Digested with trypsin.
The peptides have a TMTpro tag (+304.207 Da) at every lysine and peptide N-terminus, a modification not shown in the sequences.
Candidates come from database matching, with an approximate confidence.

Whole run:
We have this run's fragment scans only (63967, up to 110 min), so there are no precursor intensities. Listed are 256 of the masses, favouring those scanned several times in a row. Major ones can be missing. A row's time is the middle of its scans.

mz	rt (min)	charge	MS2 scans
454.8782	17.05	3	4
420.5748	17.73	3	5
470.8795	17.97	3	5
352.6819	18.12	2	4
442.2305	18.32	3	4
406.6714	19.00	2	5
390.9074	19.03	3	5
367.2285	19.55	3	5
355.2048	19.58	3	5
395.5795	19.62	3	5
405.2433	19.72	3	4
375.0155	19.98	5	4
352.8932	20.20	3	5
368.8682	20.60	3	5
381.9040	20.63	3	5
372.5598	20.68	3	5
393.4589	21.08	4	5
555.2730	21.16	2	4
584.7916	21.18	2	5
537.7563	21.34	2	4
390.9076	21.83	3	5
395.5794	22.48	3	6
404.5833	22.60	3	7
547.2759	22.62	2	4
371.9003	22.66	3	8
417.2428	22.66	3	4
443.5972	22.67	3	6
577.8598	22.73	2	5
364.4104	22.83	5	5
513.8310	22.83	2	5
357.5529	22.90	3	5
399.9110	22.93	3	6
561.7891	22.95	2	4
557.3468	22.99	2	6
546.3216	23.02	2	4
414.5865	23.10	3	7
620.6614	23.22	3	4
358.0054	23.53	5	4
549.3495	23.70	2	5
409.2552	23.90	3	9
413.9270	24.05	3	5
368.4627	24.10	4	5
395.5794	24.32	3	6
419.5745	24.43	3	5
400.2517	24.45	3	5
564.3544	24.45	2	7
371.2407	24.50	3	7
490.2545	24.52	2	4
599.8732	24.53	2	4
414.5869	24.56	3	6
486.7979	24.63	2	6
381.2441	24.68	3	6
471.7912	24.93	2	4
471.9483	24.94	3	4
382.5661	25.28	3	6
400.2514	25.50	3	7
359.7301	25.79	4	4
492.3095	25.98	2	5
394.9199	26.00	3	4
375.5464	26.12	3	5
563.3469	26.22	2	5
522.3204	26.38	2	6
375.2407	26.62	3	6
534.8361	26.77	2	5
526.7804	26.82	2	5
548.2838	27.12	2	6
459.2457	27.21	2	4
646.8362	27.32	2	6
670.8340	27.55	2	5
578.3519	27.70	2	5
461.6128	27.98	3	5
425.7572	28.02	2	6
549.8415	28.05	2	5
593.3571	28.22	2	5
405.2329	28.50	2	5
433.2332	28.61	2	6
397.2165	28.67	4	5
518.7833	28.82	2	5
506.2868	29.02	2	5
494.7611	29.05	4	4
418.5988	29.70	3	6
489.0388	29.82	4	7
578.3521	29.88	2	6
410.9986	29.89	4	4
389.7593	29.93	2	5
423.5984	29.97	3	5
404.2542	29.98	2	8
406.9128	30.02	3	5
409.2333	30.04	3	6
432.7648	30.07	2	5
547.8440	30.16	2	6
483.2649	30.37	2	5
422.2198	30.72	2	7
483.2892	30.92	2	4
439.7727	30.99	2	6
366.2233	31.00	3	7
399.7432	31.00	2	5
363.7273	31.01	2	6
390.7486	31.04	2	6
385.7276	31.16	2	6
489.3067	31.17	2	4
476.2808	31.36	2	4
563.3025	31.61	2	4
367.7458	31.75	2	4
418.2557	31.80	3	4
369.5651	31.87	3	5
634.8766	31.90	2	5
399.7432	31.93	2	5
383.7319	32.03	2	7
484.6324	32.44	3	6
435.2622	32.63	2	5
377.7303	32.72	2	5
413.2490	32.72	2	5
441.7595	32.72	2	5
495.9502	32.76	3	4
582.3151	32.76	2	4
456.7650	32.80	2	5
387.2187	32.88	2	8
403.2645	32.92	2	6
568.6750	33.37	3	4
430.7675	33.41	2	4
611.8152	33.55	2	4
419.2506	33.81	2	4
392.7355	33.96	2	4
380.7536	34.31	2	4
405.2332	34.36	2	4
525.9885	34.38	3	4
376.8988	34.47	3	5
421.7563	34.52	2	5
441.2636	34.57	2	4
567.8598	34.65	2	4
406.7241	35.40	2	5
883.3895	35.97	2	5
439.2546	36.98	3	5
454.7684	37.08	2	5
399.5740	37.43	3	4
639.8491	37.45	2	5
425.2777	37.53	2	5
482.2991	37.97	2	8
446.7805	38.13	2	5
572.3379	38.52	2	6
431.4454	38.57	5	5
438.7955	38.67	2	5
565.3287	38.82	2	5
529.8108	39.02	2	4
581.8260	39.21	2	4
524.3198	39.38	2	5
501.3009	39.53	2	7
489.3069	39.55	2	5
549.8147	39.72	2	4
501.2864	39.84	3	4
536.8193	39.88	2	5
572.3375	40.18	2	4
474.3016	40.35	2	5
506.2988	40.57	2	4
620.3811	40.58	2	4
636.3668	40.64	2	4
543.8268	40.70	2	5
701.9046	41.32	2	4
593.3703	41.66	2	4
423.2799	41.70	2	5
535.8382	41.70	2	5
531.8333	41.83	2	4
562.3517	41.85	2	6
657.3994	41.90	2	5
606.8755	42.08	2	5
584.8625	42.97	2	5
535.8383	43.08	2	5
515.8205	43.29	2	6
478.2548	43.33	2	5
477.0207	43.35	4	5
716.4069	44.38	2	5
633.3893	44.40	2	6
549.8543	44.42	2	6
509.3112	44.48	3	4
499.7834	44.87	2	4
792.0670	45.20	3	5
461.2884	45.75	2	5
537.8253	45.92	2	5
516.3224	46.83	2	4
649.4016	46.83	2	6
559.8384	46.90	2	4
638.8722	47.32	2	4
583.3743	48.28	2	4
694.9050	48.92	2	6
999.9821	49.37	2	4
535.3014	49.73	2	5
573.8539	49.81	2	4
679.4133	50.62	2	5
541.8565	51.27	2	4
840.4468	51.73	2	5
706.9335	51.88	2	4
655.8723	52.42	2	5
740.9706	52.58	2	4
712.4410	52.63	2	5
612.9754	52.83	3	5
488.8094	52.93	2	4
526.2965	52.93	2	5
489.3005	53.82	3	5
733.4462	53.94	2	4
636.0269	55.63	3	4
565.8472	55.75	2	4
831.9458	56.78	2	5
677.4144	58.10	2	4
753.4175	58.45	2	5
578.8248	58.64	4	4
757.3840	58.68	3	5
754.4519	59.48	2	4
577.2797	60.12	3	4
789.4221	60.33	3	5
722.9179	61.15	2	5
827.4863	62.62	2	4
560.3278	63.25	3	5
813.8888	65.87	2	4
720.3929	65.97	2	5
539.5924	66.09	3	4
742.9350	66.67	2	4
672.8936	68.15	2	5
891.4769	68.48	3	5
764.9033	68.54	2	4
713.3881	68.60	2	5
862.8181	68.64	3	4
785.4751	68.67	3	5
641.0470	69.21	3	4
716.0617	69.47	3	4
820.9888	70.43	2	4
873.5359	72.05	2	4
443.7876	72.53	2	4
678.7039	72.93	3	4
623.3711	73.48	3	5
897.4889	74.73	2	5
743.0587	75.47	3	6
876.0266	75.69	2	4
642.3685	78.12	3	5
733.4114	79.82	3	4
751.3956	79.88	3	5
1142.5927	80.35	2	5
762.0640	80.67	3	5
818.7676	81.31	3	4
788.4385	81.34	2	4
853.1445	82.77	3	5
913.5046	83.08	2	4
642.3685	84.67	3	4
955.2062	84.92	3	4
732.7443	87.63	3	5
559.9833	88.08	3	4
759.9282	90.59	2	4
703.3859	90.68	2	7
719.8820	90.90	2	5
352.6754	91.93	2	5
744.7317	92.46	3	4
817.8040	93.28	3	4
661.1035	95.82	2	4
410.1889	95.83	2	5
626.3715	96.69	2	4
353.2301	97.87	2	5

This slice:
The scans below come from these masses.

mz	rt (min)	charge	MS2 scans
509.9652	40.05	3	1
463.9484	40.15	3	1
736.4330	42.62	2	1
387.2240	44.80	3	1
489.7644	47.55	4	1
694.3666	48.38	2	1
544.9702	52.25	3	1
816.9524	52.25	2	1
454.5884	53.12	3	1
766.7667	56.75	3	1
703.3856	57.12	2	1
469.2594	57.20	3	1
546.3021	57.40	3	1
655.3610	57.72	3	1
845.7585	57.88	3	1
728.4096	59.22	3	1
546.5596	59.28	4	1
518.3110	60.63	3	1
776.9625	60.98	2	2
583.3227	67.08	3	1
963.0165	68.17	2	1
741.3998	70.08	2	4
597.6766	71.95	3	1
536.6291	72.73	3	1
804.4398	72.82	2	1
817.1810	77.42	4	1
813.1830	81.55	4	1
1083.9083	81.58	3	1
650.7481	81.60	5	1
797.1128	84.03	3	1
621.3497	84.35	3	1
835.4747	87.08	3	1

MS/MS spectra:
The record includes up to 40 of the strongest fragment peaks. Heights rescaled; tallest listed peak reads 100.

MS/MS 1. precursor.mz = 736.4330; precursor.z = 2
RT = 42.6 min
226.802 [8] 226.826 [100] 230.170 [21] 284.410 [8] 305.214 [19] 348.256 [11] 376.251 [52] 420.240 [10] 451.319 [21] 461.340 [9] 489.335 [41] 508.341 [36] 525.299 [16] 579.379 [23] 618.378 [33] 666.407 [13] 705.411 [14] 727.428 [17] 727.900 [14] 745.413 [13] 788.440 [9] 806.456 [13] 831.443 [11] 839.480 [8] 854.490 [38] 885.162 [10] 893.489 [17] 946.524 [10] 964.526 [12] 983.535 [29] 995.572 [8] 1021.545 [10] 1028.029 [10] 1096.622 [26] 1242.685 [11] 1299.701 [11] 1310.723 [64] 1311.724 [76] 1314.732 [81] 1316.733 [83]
Assigned peaks:
* 305.214 = intact tag
* 348.256 = a1
* 376.251 = b1
* 451.319 = y1
* 461.340 = a2
* 489.335 = b2
* 508.341 = y2
* 579.379 = y3
* 618.378 = b3
* 666.407 = y4
* 705.411 = b4
* 727.428 = precursor-H2O++
* 788.440 = b5-H2O
* 806.456 = b5
* 854.490 = y6
* 893.489 = b6
* 946.524 = b7-H2O
* 964.526 = b7
* 983.535 = y7
* 1021.545 = b8
* 1096.622 = y8
Peptide call: AIQ[Deamidated]STSAGK (very strong)

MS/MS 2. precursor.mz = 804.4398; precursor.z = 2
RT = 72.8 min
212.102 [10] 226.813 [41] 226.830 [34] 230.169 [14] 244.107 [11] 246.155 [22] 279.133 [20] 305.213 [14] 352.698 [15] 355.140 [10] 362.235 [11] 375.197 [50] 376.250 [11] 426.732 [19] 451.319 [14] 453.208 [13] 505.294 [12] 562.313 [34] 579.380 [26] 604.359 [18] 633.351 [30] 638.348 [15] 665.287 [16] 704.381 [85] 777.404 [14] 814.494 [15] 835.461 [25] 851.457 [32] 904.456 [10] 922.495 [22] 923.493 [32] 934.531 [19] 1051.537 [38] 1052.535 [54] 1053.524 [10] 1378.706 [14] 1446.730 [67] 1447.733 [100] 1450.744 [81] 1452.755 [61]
Assigned peaks:
* 246.155 = y2
* 305.213 = intact tag
* 362.235 = b1
* 375.197 = y3
* 835.461 = b5
* 904.456 = y8
* 934.531 = b6
Peptide call: GQTLMVLADEAR (strong)

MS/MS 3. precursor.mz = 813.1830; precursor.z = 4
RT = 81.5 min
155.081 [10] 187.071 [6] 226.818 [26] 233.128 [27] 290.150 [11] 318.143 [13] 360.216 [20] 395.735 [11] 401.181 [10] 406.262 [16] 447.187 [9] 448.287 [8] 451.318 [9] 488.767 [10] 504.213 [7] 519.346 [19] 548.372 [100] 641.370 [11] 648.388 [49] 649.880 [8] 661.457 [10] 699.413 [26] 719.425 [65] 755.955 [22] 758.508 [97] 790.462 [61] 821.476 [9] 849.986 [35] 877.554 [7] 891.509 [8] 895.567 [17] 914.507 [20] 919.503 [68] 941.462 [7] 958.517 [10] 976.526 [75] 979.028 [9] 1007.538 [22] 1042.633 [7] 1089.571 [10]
Assigned peaks:
* 155.081 = int. GP
* 187.071 = int. EG
* 318.143 = int. GPY
* 406.262 = b1
* 447.187 = int. EGPY
* 448.287 = y5++
* 451.318 = y1
* 519.346 = b2
* 548.372 = y2
* 641.370 = y8-NH3++
* 648.388 = b3
* 649.880 = y8++
* 661.457 = y3
* 699.413 = y9++
* 719.425 = b4
* 755.955 = y10++
* 758.508 = y4
* 790.462 = b5
* 821.476 = y11++
* 849.986 = y12++
* 891.509 = a6
* 895.567 = y5
* 914.507 = y13++
* 919.503 = b6
* 958.517 = b7-H2O
* 976.526 = b7
* 979.028 = y14++
* 1007.538 = y15++
* 1042.633 = y6
Peptide call: TIEAAEGPYGEEGMIVQQFHPLPK (very strong)

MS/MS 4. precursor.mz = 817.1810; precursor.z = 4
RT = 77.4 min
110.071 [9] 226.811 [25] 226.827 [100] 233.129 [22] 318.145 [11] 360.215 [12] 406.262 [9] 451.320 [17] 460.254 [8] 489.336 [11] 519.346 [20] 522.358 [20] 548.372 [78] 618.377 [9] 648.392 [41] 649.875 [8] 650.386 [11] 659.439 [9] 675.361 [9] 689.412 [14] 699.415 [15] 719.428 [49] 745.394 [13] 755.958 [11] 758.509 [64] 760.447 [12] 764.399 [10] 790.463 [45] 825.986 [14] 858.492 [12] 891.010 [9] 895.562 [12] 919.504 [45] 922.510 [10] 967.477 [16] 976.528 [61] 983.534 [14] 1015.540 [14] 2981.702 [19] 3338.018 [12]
Against scan 3, this peptide measures about 15.99 Da heavier. Shared peaks include scan 3's b7, y1, y2, y4, y5, y8++, y9++ and y10++. Shifted by that mass, divided by the ion's charge: that scan's y13++ to 922.510, y15++ to 1015.540.
Assigned peaks:
* 110.071 = imm H
* 318.145 = int. GPY
* 406.262 = b1
* 451.320 = y1
* 519.346 = b2
* 548.372 = y2
* 648.392 = b3
* 649.875 = y8++
* 699.415 = y9++
* 719.428 = b4
* 755.958 = y10++
* 758.509 = y4
* 790.463 = b5
* 895.562 = y5
* 919.504 = b6
* 922.510 = y13++
* 976.528 = b7
* 983.534 = y15-CH4SO++
* 1015.540 = y15++
Peptide call: TIEAAEGPYGEEGM[Oxidation]IVQQFHPLPK (very strong)

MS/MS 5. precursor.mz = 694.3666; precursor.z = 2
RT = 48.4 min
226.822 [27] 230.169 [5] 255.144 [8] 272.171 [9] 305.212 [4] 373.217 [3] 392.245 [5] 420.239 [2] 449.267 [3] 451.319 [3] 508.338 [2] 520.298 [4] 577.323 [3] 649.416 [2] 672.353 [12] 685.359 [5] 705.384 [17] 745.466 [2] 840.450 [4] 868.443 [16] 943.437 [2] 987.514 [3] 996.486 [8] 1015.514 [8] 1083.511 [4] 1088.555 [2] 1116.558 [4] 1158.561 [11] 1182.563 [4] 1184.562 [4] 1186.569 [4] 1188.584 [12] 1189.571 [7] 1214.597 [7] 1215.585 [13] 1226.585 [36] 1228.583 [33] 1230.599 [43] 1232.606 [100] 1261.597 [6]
Assigned peaks:
* 255.144 = y2-NH3
* 272.171 = y2
* 305.212 = intact tag
* 373.217 = y3
* 392.245 = b1
* 449.267 = b2
* 520.298 = b3
* 577.323 = b4
* 685.359 = precursor-H2O++
* 705.384 = b5
* 840.450 = a6
* 868.443 = b6
* 987.514 = a7
* 996.486 = y9
* 1015.514 = b7
* 1116.558 = b8
Peptide call: SGAGQYFTPR (very strong)

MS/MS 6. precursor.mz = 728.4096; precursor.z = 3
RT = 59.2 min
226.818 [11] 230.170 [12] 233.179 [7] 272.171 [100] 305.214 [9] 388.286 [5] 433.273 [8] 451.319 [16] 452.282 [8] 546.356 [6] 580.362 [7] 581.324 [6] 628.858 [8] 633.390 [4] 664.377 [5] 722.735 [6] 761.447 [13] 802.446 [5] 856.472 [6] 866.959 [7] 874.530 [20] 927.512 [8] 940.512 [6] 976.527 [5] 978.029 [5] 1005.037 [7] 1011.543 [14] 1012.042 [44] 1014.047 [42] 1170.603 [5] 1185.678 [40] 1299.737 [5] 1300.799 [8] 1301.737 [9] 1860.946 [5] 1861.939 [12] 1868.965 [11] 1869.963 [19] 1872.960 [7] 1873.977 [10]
Assigned peaks:
* 305.214 = intact tag
* 451.319 = y1
* 452.282 = b1
* 580.362 = y2
* 581.324 = b2
* 628.858 = b5++
* 664.377 = b6++
* 722.735 = precursor-NH3+++
* 856.472 = y4
* 866.959 = b9++
* 927.512 = y5
* 1170.603 = y7
Peptide call: FEKNEAEFEK (very strong)

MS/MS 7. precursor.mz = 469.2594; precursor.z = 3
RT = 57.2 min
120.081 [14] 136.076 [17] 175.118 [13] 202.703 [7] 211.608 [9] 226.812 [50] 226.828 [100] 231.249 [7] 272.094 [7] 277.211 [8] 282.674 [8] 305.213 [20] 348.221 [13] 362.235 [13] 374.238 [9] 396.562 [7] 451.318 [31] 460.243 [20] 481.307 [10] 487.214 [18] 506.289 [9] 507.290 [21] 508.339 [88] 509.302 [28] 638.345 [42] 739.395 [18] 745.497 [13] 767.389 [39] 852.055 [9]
Assigned peaks:
* 120.081 = imm F
* 305.213 = intact tag
* 362.235 = b1
* 451.318 = y1
* 481.307 = a2
* 508.339 = y2
* 509.302 = b2
* 638.345 = b3
* 739.395 = a4
* 767.389 = b4
Peptide call: GFEEMGK (very strong)

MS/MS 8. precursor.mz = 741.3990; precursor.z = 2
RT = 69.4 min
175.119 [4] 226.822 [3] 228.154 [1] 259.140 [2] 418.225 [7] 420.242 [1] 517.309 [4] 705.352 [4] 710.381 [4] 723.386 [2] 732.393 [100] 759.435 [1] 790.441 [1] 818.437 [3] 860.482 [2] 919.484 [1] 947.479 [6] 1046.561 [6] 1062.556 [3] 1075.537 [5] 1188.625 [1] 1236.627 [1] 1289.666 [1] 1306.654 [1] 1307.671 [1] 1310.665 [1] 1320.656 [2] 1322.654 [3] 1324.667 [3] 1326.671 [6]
Assigned peaks:
* 175.119 = y1
* 259.140 = y2-NH3
* 420.242 = b1
* 517.309 = y4
* 705.352 = b3-H2O
* 732.393 = precursor-H2O++
* 759.435 = y6
* 818.437 = b4-H2O
* 860.482 = y7
* 947.479 = b5-H2O
* 1062.556 = y8
* 1075.537 = b6-H2O
* 1188.625 = b7-H2O
* 1289.666 = b8-H2O
* 1307.671 = b8
Peptide call: DW[Oxidation]TIEQITR (strong)

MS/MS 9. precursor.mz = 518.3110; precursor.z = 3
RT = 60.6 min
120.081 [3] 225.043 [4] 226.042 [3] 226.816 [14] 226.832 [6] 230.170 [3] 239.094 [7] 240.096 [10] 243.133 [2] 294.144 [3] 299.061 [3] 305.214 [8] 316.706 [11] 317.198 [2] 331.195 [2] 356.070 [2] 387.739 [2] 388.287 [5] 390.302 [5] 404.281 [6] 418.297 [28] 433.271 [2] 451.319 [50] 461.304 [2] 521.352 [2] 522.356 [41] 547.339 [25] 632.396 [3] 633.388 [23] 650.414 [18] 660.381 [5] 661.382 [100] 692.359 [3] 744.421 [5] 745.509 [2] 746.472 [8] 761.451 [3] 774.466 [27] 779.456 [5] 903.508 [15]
Assigned peaks:
* 243.133 = int. LE
* 305.214 = intact tag
* 317.198 = y3-NH3++
* 390.302 = a1
* 418.297 = b1
* 451.319 = y1
* 522.356 = y2
* 547.339 = b2
* 633.388 = a3
* 650.414 = y3
* 661.382 = b3
* 746.472 = a4
* 761.451 = y4-H2O
* 774.466 = b4
* 779.456 = y4
* 903.508 = b5
Peptide call: LENLEQAK (very strong)

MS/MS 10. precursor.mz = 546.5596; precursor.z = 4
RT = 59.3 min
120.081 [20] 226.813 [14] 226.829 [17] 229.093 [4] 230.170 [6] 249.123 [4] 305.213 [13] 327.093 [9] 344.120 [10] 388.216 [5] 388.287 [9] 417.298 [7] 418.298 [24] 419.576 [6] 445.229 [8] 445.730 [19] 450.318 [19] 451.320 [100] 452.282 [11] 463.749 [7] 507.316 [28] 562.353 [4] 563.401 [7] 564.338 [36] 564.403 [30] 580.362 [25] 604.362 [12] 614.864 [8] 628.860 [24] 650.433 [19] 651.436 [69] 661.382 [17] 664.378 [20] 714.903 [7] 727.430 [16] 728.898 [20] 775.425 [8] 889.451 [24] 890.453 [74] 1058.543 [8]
The same neutral mass as scan 6, in a different charge state and at about the same time. Recurring here: that scan's b1, b5++, b6++, y1 and y2.
Assigned peaks:
* 120.081 = imm F
* 305.213 = intact tag
* 451.320 = y1
* 452.282 = b1
* 507.316 = b3++
* 562.353 = y2-H2O
* 564.338 = b4++
* 580.362 = y2
* 628.860 = b5++
* 664.378 = b6++
* 727.430 = y3
* 728.898 = b7++
Peptide call: FEKNEAEFEK (very strong)
Probable co-eluting peptide: LEGGNDVSLK, 3+, precursor 547.32. Ions: y2 564.403, b3 604.362, y3 651.436, b4 661.382, b5 775.425, b6 890.453

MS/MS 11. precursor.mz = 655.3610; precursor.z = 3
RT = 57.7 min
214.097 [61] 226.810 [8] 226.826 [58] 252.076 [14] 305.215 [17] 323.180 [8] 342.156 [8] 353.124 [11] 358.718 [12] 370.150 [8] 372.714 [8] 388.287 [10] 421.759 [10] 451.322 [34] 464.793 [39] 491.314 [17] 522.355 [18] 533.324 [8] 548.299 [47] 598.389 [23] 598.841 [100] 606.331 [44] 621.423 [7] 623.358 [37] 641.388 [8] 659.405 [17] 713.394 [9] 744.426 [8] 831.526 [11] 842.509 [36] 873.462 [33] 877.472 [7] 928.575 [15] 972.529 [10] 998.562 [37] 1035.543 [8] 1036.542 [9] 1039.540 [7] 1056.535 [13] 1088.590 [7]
Assigned peaks:
* 305.215 = intact tag
* 451.322 = y1
* 491.314 = b2
* 522.355 = y2
* 641.388 = b4-H2O
* 659.405 = b4
* 877.472 = b5
Peptide call: SVPAW[Dioxidation]LEADHAK (very weak)

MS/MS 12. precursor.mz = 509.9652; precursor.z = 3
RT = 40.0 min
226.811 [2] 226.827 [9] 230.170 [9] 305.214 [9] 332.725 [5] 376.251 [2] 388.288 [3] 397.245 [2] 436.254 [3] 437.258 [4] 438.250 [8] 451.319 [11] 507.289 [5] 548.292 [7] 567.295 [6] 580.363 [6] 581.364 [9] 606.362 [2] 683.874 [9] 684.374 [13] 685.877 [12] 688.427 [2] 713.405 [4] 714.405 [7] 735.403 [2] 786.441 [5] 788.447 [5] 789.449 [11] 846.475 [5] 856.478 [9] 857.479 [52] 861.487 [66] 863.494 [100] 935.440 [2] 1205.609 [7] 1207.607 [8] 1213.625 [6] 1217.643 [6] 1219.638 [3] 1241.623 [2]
Assigned peaks:
* 305.214 = intact tag
* 332.725 = y3++
* 376.251 = b1
* 397.245 = y4++
* 451.319 = y1
* 507.289 = b2
* 606.362 = b3
* 735.403 = b4
Peptide call: AMVEEGRK (strong)

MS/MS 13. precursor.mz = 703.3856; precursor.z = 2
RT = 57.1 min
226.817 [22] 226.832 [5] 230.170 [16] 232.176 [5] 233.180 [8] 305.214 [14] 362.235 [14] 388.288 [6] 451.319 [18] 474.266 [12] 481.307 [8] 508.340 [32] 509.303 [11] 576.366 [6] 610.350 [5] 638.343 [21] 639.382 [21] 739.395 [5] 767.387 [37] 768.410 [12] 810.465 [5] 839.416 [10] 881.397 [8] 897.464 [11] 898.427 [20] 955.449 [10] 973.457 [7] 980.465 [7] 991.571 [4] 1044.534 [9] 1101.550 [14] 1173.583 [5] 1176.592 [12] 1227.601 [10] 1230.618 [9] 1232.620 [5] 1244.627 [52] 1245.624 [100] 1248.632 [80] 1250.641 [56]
The same neutral mass as scan 7, in a different charge state and at about the same time. Shared peaks include that scan's b1, b2, b3, b4, y1 and y2.
Assigned peaks:
* 305.214 = intact tag
* 362.235 = b1
* 451.319 = y1
* 481.307 = a2
* 508.340 = y2
* 509.303 = b2
* 610.350 = a3
* 638.343 = b3
* 639.382 = y3
* 739.395 = a4
* 767.387 = b4
* 897.464 = y5
* 898.427 = b5
* 955.449 = b6
* 1044.534 = y6
Peptide call: GFEEMGK (very strong)
Probable co-eluting peptide: GITINTSHVEYDTPTR, 3+, precursor 703.37. Ions: y4 474.266, b3 576.366, y7 881.397, y8 980.465, b7 991.571

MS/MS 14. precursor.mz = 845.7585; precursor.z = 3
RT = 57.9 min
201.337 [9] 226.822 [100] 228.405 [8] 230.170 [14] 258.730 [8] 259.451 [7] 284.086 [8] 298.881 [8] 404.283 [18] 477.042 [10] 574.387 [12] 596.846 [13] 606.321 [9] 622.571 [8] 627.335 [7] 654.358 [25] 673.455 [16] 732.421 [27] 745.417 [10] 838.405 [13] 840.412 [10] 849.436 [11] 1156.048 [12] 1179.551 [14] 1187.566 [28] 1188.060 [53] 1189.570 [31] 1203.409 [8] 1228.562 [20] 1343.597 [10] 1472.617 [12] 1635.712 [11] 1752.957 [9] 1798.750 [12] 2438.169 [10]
Assigned peaks:
* 596.846 = b4++
* 606.321 = y5
* 654.358 = b5++
* 838.405 = y7
* 849.436 = b8++
* 1228.562 = y10
* 1343.597 = y11
* 1472.617 = y12
* 1635.712 = y13
* 1798.750 = y14
Peptide call: KYYEDNFEMTTQTTR (very strong)

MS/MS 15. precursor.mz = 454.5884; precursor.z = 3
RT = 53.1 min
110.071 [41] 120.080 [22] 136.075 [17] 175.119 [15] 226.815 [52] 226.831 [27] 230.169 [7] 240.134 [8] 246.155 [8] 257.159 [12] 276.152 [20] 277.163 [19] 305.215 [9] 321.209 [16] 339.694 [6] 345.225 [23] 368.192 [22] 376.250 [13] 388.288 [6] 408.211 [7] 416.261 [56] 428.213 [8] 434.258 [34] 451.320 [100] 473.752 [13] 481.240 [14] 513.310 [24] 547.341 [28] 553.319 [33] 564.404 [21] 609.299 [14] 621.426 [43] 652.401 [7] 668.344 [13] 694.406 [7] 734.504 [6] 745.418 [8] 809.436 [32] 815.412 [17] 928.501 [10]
Assigned peaks:
* 110.071 = imm H
* 120.080 = imm F
* 175.119 = y1
* 246.155 = y2
* 277.163 = y5++
* 305.215 = intact tag
* 345.225 = y3
* 408.211 = y7++
* 416.261 = y4
* 434.258 = b1
* 473.752 = b5++
* 547.341 = b2
* 553.319 = y5
* 668.344 = y6
* 694.406 = b3
* 809.436 = b4
* 815.412 = y7
* 928.501 = y8
Peptide call: ELFDHAVAR (very strong)

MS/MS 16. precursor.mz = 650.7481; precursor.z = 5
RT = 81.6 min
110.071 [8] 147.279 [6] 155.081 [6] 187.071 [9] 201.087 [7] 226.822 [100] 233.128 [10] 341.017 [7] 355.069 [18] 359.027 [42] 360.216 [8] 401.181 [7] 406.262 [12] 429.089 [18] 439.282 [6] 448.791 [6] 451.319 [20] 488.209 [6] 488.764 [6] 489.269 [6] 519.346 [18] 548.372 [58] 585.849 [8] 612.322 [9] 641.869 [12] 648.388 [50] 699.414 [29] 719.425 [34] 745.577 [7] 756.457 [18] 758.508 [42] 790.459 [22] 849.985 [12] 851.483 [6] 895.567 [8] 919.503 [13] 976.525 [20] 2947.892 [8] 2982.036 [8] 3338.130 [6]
Same neutral mass as scan 3, in a different charge state and at about the same time. Shared peaks include that scan's b6, b7, y1, y2, y4, y5, y9++ and y12++.
Assigned peaks:
* 110.071 = imm H
* 155.081 = int. GP
* 187.071 = int. EG
* 201.087 = int. EA
* 406.262 = b1
* 451.319 = y1
* 519.346 = b2
* 548.372 = y2
* 585.849 = y7++
* 648.388 = b3
* 699.414 = y9++
* 719.425 = b4
* 758.508 = y4
* 790.459 = b5
* 849.985 = y12++
* 895.567 = y5
* 919.503 = b6
* 976.525 = b7
Peptide call: TIEAAEGPYGEEGMIVQQFHPLPK (very strong)

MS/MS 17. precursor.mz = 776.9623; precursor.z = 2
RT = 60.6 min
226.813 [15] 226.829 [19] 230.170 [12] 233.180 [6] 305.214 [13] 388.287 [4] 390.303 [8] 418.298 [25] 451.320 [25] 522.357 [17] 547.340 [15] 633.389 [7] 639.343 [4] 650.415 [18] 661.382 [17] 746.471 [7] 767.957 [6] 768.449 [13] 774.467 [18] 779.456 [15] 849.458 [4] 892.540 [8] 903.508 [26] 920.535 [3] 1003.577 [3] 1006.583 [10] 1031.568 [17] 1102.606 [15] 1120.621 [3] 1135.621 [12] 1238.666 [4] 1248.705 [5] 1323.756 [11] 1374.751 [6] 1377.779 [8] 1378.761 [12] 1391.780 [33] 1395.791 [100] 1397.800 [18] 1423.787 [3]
Same neutral mass as scan 9, at another charge and at about the same time. Shared peaks include that scan's b2, b3, b4, b5, y1, y2, y3 and y4.
Assigned peaks:
* 305.214 = intact tag
* 390.303 = a1
* 418.298 = b1
* 451.320 = y1
* 522.357 = y2
* 547.340 = b2
* 633.389 = a3
* 650.415 = y3
* 661.382 = b3
* 746.471 = a4
* 767.957 = precursor-H2O++
* 768.449 = precursor-NH3++
* 774.467 = b4
* 779.456 = y4
* 892.540 = y5
* 903.508 = b5
* 1003.577 = a6
* 1006.583 = y6
* 1031.568 = b6
* 1102.606 = b7
* 1135.621 = y7
Peptide call: LENLEQAK (very strong)

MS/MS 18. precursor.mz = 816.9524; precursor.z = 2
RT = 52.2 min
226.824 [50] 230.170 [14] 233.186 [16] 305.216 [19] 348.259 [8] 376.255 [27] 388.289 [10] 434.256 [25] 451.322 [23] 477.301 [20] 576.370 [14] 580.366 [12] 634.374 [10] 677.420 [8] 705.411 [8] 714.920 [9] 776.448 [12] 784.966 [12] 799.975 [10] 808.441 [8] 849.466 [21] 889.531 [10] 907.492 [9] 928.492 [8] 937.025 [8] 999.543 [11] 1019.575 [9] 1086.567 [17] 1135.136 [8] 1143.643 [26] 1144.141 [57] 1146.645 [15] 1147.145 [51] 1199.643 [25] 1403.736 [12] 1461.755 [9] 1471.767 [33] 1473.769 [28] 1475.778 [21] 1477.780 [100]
Assigned peaks:
* 305.216 = intact tag
* 434.256 = b1
* 634.374 = b3
* 677.420 = a4
* 705.411 = b4
* 776.448 = b5
* 808.441 = precursor-NH3++
* 889.531 = b6
* 928.492 = y8
* 999.543 = y9
* 1086.567 = y10
* 1199.643 = y11
Peptide call: ELSAALNQQAQR (very strong)

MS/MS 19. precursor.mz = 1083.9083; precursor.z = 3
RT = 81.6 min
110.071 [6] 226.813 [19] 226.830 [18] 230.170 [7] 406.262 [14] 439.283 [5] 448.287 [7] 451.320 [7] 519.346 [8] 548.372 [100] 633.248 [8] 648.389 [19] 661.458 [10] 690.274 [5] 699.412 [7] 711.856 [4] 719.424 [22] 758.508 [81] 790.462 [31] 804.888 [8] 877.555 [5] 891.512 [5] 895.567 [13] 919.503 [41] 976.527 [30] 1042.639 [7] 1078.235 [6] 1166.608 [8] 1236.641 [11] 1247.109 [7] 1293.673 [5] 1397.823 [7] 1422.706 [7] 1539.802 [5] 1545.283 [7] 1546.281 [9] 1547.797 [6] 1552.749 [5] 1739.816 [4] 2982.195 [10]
Same neutral mass as scan 3, in a different charge state and at about the same time. Recurring here: scan 3's y1, y2, y3, y4, y5, y5++, y6 and y9++.
Assigned peaks:
* 110.071 = imm H
* 406.262 = b1
* 448.287 = y5++
* 451.320 = y1
* 519.346 = b2
* 548.372 = y2
* 633.248 = int. PYGEEG
* 648.389 = b3
* 661.458 = y3
* 699.412 = y9++
* 719.424 = b4
* 758.508 = y4
* 790.462 = b5
* 891.512 = a6
* 895.567 = y5
* 919.503 = b6
* 976.527 = b7
* 1042.639 = y6
* 1078.235 = precursor-NH3+++
* 1236.641 = b9
* 1293.673 = b10
* 1397.823 = y9
* 1422.706 = b11
* 1739.816 = b14
Peptide call: TIEAAEGPYGEEGMIVQQFHPLPK (very strong)

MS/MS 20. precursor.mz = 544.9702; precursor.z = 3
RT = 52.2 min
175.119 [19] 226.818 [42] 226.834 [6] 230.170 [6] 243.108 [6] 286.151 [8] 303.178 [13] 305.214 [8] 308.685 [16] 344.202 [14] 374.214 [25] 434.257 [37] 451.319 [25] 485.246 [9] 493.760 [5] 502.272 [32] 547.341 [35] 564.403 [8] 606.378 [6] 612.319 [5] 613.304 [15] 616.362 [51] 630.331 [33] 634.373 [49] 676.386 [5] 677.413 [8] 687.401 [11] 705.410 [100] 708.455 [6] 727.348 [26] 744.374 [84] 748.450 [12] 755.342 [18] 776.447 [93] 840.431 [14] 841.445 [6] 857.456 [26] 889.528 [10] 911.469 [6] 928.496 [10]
The same neutral mass as scan 18, at another charge and at about the same time. The peaks in common include scan 18's b1, b3, b4, b5, b6 and y8.
Assigned peaks:
* 175.119 = y1
* 243.108 = int. NQ
* 286.151 = y2-NH3
* 303.178 = y2
* 305.214 = intact tag
* 374.214 = y3
* 434.257 = b1
* 485.246 = y4-NH3
* 502.272 = y4
* 547.341 = b2
* 606.378 = a3
* 613.304 = y5-NH3
* 616.362 = b3-H2O
* 630.331 = y5
* 634.373 = b3
* 677.413 = a4
* 687.401 = b4-H2O
* 705.410 = b4
* 727.348 = y6-NH3
* 744.374 = y6
* 748.450 = a5
* 776.447 = b5
* 840.431 = y7-NH3
* 857.456 = y7
* 889.528 = b6
* 911.469 = y8-NH3
* 928.496 = y8
Peptide call: ELSAALNQQAQR (very strong)

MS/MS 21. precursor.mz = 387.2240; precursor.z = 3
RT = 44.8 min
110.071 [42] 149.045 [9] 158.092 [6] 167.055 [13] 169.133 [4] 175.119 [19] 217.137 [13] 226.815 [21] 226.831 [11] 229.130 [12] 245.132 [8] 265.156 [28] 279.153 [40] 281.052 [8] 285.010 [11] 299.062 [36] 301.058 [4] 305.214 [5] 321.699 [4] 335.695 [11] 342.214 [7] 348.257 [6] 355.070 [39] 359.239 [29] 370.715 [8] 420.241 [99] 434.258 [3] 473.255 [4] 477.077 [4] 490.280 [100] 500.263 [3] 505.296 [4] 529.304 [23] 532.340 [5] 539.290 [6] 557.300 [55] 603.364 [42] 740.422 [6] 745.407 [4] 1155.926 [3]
Assigned peaks:
* 110.071 = imm H
* 158.092 = y1-NH3
* 175.119 = y1
* 279.153 = b2++
* 305.214 = intact tag
* 335.695 = b3++
* 370.715 = y6++
* 420.241 = b1
* 473.255 = y4-NH3
* 490.280 = y4
* 529.304 = a2
* 539.290 = b2-H2O
* 557.300 = b2
* 603.364 = y5
* 740.422 = y6
Peptide call: DHILAMR (strong)

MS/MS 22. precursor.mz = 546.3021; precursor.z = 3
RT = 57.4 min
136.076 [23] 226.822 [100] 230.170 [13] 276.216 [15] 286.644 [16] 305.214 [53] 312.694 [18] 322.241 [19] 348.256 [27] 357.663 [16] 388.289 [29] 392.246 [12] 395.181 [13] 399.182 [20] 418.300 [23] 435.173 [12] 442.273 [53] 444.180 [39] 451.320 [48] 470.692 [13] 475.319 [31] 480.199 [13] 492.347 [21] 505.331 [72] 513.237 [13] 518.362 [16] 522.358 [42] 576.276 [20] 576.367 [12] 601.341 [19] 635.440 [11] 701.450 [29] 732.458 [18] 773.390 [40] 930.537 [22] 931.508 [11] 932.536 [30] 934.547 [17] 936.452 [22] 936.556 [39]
Assigned peaks: nothing assigned
Peptide call: unknown

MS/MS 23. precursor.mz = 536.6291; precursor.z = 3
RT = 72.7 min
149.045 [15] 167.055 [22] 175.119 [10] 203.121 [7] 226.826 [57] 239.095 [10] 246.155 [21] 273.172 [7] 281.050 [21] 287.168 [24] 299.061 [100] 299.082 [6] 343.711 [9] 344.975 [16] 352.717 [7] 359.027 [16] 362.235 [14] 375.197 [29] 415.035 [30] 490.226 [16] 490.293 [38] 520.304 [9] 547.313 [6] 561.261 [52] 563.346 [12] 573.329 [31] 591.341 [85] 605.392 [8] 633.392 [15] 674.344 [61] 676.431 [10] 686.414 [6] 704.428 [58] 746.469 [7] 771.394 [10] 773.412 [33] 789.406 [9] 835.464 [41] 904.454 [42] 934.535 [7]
Same neutral mass as scan 2, at another charge and at about the same time. The peaks in common include that scan's b1, b5, b6, y2, y3 and y8.
Assigned peaks:
* 175.119 = y1
* 246.155 = y2
* 362.235 = b1
* 375.197 = y3
* 490.226 = y4
* 490.293 = b2
* 561.261 = y5
* 563.346 = a3
* 573.329 = b3-H2O
* 591.341 = b3
* 674.344 = y6
* 676.431 = a4
* 686.414 = b4-H2O
* 704.428 = b4
* 773.412 = y7
* 835.464 = b5
* 904.454 = y8
* 934.535 = b6
Peptide call: GQTLMVLADEAR (very strong)

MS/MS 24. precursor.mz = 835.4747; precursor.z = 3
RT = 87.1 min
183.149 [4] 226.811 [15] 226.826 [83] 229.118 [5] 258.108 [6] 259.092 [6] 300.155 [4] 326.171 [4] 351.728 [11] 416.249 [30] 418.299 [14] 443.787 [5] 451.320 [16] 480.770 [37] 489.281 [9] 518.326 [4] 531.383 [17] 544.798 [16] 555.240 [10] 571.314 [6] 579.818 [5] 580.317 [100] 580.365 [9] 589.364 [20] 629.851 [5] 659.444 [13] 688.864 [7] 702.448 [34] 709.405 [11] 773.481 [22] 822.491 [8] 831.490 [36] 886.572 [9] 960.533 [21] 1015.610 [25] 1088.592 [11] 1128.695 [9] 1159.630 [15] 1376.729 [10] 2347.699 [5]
Assigned peaks:
* 326.171 = int. PID
* 418.299 = b1
* 451.320 = y1
* 531.383 = b2
* 555.240 = int. PIDND
* 580.365 = y2
* 659.444 = b3
* 688.864 = y9++
* 709.405 = y3
* 773.481 = b4
* 822.491 = y4
* 886.572 = b5
* 1015.610 = b6
* 1128.695 = b7
* 1376.729 = y9
Peptide call: IIQNLEIPIDNDLEEK (very strong)

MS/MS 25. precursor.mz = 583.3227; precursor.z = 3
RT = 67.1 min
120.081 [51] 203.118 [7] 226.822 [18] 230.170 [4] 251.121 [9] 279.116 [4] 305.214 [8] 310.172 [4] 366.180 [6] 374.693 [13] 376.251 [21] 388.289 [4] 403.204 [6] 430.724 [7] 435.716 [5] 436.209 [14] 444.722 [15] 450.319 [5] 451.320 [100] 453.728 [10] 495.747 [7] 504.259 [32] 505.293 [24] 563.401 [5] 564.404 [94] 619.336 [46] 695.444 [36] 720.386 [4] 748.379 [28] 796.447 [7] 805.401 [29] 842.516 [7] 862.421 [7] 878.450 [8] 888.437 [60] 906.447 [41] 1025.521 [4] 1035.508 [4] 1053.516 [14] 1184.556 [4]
Assigned peaks:
* 120.081 = imm F
* 251.121 = int. FM-CO
* 279.116 = int. FM
* 305.214 = intact tag
* 376.251 = b1
* 451.320 = y1
* 505.293 = b2
* 564.404 = y2
* 619.336 = b3
* 695.444 = y3
* 720.386 = a4
* 748.379 = b4
* 805.401 = b5
* 842.516 = y4
* 878.450 = a6
* 888.437 = b6-H2O
* 906.447 = b6
* 1025.521 = a7
* 1035.508 = b7-H2O
* 1053.516 = b7
* 1184.556 = b8
Peptide call: AENEGTFMLK (very strong)

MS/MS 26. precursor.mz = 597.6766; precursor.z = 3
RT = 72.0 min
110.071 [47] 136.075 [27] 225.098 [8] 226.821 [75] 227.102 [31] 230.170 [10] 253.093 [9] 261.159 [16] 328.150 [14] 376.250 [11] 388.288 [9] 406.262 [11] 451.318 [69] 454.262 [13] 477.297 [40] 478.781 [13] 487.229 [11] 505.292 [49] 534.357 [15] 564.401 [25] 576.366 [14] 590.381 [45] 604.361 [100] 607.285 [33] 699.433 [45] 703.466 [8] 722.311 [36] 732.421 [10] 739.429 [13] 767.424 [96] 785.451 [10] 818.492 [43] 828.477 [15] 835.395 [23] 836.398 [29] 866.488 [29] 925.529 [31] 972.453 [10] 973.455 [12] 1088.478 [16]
Assigned peaks:
* 136.075 = imm Y
* 227.102 = int. PE
* 328.150 = int. PET
* 376.250 = b1
* 451.318 = y1
* 454.262 = y5-H2O++
* 477.297 = a2
* 505.292 = b2
* 576.366 = a3
* 604.361 = b3
* 699.433 = y3
* 739.429 = a4
* 767.424 = b4
* 828.477 = y4
* 866.488 = b5
* 925.529 = y5
Peptide call: AEVYVPETFK (very strong)

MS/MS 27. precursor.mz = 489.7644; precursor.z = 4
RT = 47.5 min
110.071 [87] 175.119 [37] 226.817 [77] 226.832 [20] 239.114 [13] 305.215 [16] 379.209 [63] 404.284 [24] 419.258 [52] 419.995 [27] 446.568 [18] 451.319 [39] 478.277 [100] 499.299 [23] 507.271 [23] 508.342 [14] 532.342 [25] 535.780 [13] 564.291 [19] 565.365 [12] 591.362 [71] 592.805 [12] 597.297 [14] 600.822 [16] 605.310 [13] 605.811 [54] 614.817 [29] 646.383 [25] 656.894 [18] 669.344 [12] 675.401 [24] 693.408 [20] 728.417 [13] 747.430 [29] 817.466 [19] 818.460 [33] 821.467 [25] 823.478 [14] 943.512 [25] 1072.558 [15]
Assigned peaks:
* 110.071 = imm H
* 175.119 = y1
* 239.114 = int. TH
* 305.215 = intact tag
* 379.209 = y3
* 419.258 = b1
* 478.277 = y4
* 507.271 = b6++
* 532.342 = b2
* 535.780 = b7++
* 564.291 = b8++
* 591.362 = y5
* 605.310 = y11++
* 605.811 = b9-H2O++
* 614.817 = b9++
* 646.383 = b3
* 728.417 = y6
* 747.430 = b4
* 943.512 = y9
* 1072.558 = y10
Peptide call: NINTHEGGTHLVGFR (very strong)

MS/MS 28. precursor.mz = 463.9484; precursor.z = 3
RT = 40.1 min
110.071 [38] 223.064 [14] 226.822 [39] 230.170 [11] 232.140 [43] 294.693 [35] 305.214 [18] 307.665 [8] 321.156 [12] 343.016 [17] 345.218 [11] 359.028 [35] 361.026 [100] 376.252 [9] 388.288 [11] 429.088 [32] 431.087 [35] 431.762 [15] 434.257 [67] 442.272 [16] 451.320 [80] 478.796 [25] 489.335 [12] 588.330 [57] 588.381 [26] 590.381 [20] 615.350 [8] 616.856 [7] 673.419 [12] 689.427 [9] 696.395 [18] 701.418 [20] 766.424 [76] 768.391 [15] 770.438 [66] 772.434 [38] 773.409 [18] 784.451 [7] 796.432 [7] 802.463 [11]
Assigned peaks:
* 110.071 = imm H
* 294.693 = y2++
* 305.214 = intact tag
* 345.218 = y3++
* 434.257 = b1
* 451.320 = y1
* 478.796 = y6++
* 588.330 = b3
* 588.381 = y2
* 673.419 = a4
* 689.427 = y3
* 701.418 = b4
* 784.451 = b5-H2O
* 802.463 = b5
Peptide call: EPGLTHK (very strong)

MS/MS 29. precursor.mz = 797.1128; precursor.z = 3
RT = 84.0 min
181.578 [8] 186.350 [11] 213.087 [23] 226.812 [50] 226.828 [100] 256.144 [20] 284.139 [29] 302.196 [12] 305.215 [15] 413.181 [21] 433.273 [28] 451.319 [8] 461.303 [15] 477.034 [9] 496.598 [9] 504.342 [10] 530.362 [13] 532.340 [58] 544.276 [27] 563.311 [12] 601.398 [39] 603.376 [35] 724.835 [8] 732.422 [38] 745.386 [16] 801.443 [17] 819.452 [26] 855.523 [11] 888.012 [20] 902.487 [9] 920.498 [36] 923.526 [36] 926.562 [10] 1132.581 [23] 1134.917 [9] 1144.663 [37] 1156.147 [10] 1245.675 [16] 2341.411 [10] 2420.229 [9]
Assigned peaks:
* 213.087 = int. PD
* 256.144 = int. PW-CO
* 284.139 = int. PW
* 305.215 = intact tag
* 413.181 = int. PWE
* 433.273 = b1
* 504.342 = a2
* 530.362 = int. PK
* 532.340 = b2
* 544.276 = y4
* 601.398 = int. PKA
* 603.376 = b3
* 732.422 = b4
* 801.443 = b5-H2O
* 819.452 = b5
* 855.523 = int. PDIPK
* 888.012 = b11++
* 902.487 = b6-H2O
* 920.498 = b6
* 923.526 = b12++
* 926.562 = int. PDIPKA
* 1132.581 = b8
* 1144.663 = y7
* 1245.675 = b9
Peptide call: QVAESTPDIPKAPWEI (very strong)

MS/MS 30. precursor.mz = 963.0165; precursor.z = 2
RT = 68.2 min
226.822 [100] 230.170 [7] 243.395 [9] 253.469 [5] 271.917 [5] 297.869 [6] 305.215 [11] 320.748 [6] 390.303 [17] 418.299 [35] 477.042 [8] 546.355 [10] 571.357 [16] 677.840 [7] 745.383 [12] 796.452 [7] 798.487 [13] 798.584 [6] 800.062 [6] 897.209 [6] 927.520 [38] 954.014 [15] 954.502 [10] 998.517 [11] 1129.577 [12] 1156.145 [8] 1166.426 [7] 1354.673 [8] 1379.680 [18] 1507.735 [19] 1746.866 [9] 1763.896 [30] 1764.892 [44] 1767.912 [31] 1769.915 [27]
Assigned peaks:
* 305.215 = intact tag
* 390.303 = a1
* 418.299 = b1
* 546.355 = b2
* 571.357 = y5
* 796.452 = b4
* 798.487 = y7
* 927.520 = y8
* 954.014 = precursor-H2O++
* 954.502 = precursor-NH3++
* 998.517 = b6
* 1129.577 = y10
* 1354.673 = b9
* 1379.680 = y12
* 1507.735 = y13
Peptide call: IQSYSDENLPVSIR (strong)

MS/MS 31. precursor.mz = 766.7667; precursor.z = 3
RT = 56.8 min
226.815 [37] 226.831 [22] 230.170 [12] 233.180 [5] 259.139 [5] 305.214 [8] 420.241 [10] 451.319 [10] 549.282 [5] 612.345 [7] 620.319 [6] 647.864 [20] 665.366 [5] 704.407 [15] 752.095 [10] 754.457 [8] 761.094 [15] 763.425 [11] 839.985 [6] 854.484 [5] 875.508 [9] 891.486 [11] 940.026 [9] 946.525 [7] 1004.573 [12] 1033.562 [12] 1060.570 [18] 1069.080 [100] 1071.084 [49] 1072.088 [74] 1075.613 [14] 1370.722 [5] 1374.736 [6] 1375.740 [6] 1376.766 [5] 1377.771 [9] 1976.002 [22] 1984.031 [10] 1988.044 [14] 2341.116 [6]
Assigned peaks:
* 259.139 = y2-NH3
* 305.214 = intact tag
* 420.241 = b1
* 549.282 = b2
* 612.345 = b6++
* 620.319 = b3
* 647.864 = b7++
* 704.407 = b8++
* 754.457 = y11++
* 761.094 = precursor-NH3+++
* 763.425 = y7
* 839.985 = y13++
* 854.484 = b11++
* 875.508 = y14++
* 891.486 = y8
* 940.026 = y15++
* 946.525 = b13-H2O++
* 1004.573 = y9
* 1075.613 = y10
Peptide call: DEAGNKAIQTATTITR (very strong)

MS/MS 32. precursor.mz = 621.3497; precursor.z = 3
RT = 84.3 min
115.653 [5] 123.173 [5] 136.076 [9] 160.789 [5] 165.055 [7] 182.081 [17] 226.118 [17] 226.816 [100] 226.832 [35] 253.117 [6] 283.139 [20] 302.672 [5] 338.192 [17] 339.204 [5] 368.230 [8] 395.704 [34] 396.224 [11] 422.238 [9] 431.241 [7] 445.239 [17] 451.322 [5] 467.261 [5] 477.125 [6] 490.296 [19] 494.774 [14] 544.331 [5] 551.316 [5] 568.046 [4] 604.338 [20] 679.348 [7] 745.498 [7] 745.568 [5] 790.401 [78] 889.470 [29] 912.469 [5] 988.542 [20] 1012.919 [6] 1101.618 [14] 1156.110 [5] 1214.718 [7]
Assigned peaks:
* 136.076 = imm Y
* 182.081 = y1
* 253.117 = y2
* 283.139 = int. GPQ
* 339.204 = int. PQI
* 396.224 = int. LGPQ
* 490.296 = b2
* 604.338 = b3
* 790.401 = b5
* 889.470 = b6
* 988.542 = b7
* 1101.618 = b8
* 1214.718 = b9
Peptide call: GQNADVVLLGPQIAY (very strong)

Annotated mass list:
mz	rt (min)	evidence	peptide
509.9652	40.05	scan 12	AMVEEGRK
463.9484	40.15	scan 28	EPGLTHK
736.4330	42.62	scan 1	AIQ[Deamidated]STSAGK
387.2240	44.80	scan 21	DHILAMR
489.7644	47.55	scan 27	NINTHEGGTHLVGFR
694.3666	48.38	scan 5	SGAGQYFTPR
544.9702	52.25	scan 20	ELSAALNQQAQR
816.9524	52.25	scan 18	ELSAALNQQAQR
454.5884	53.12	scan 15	ELFDHAVAR
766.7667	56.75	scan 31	DEAGNKAIQTATTITR
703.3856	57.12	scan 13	GFEEMGK
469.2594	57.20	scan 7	GFEEMGK
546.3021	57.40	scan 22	no label
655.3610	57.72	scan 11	SVPAW[Dioxidation]LEADHAK (only a guess)
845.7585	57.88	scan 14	KYYEDNFEMTTQTTR
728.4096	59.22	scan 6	FEKNEAEFEK
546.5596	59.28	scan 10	FEKNEAEFEK
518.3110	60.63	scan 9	LENLEQAK
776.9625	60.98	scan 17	LENLEQAK
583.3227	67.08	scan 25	AENEGTFMLK
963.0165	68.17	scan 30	IQSYSDENLPVSIR
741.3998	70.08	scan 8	DW[Oxidation]TIEQITR
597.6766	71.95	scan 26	AEVYVPETFK
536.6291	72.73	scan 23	GQTLMVLADEAR
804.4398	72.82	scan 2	GQTLMVLADEAR
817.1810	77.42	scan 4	TIEAAEGPYGEEGM[Oxidation]IVQQFHPLPK
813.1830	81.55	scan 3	TIEAAEGPYGEEGMIVQQFHPLPK
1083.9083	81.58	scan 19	TIEAAEGPYGEEGMIVQQFHPLPK
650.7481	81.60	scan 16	TIEAAEGPYGEEGMIVQQFHPLPK
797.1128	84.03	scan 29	QVAESTPDIPKAPWEI
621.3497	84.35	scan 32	GQNADVVLLGPQIAY
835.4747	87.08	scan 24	IIQNLEIPIDNDLEEK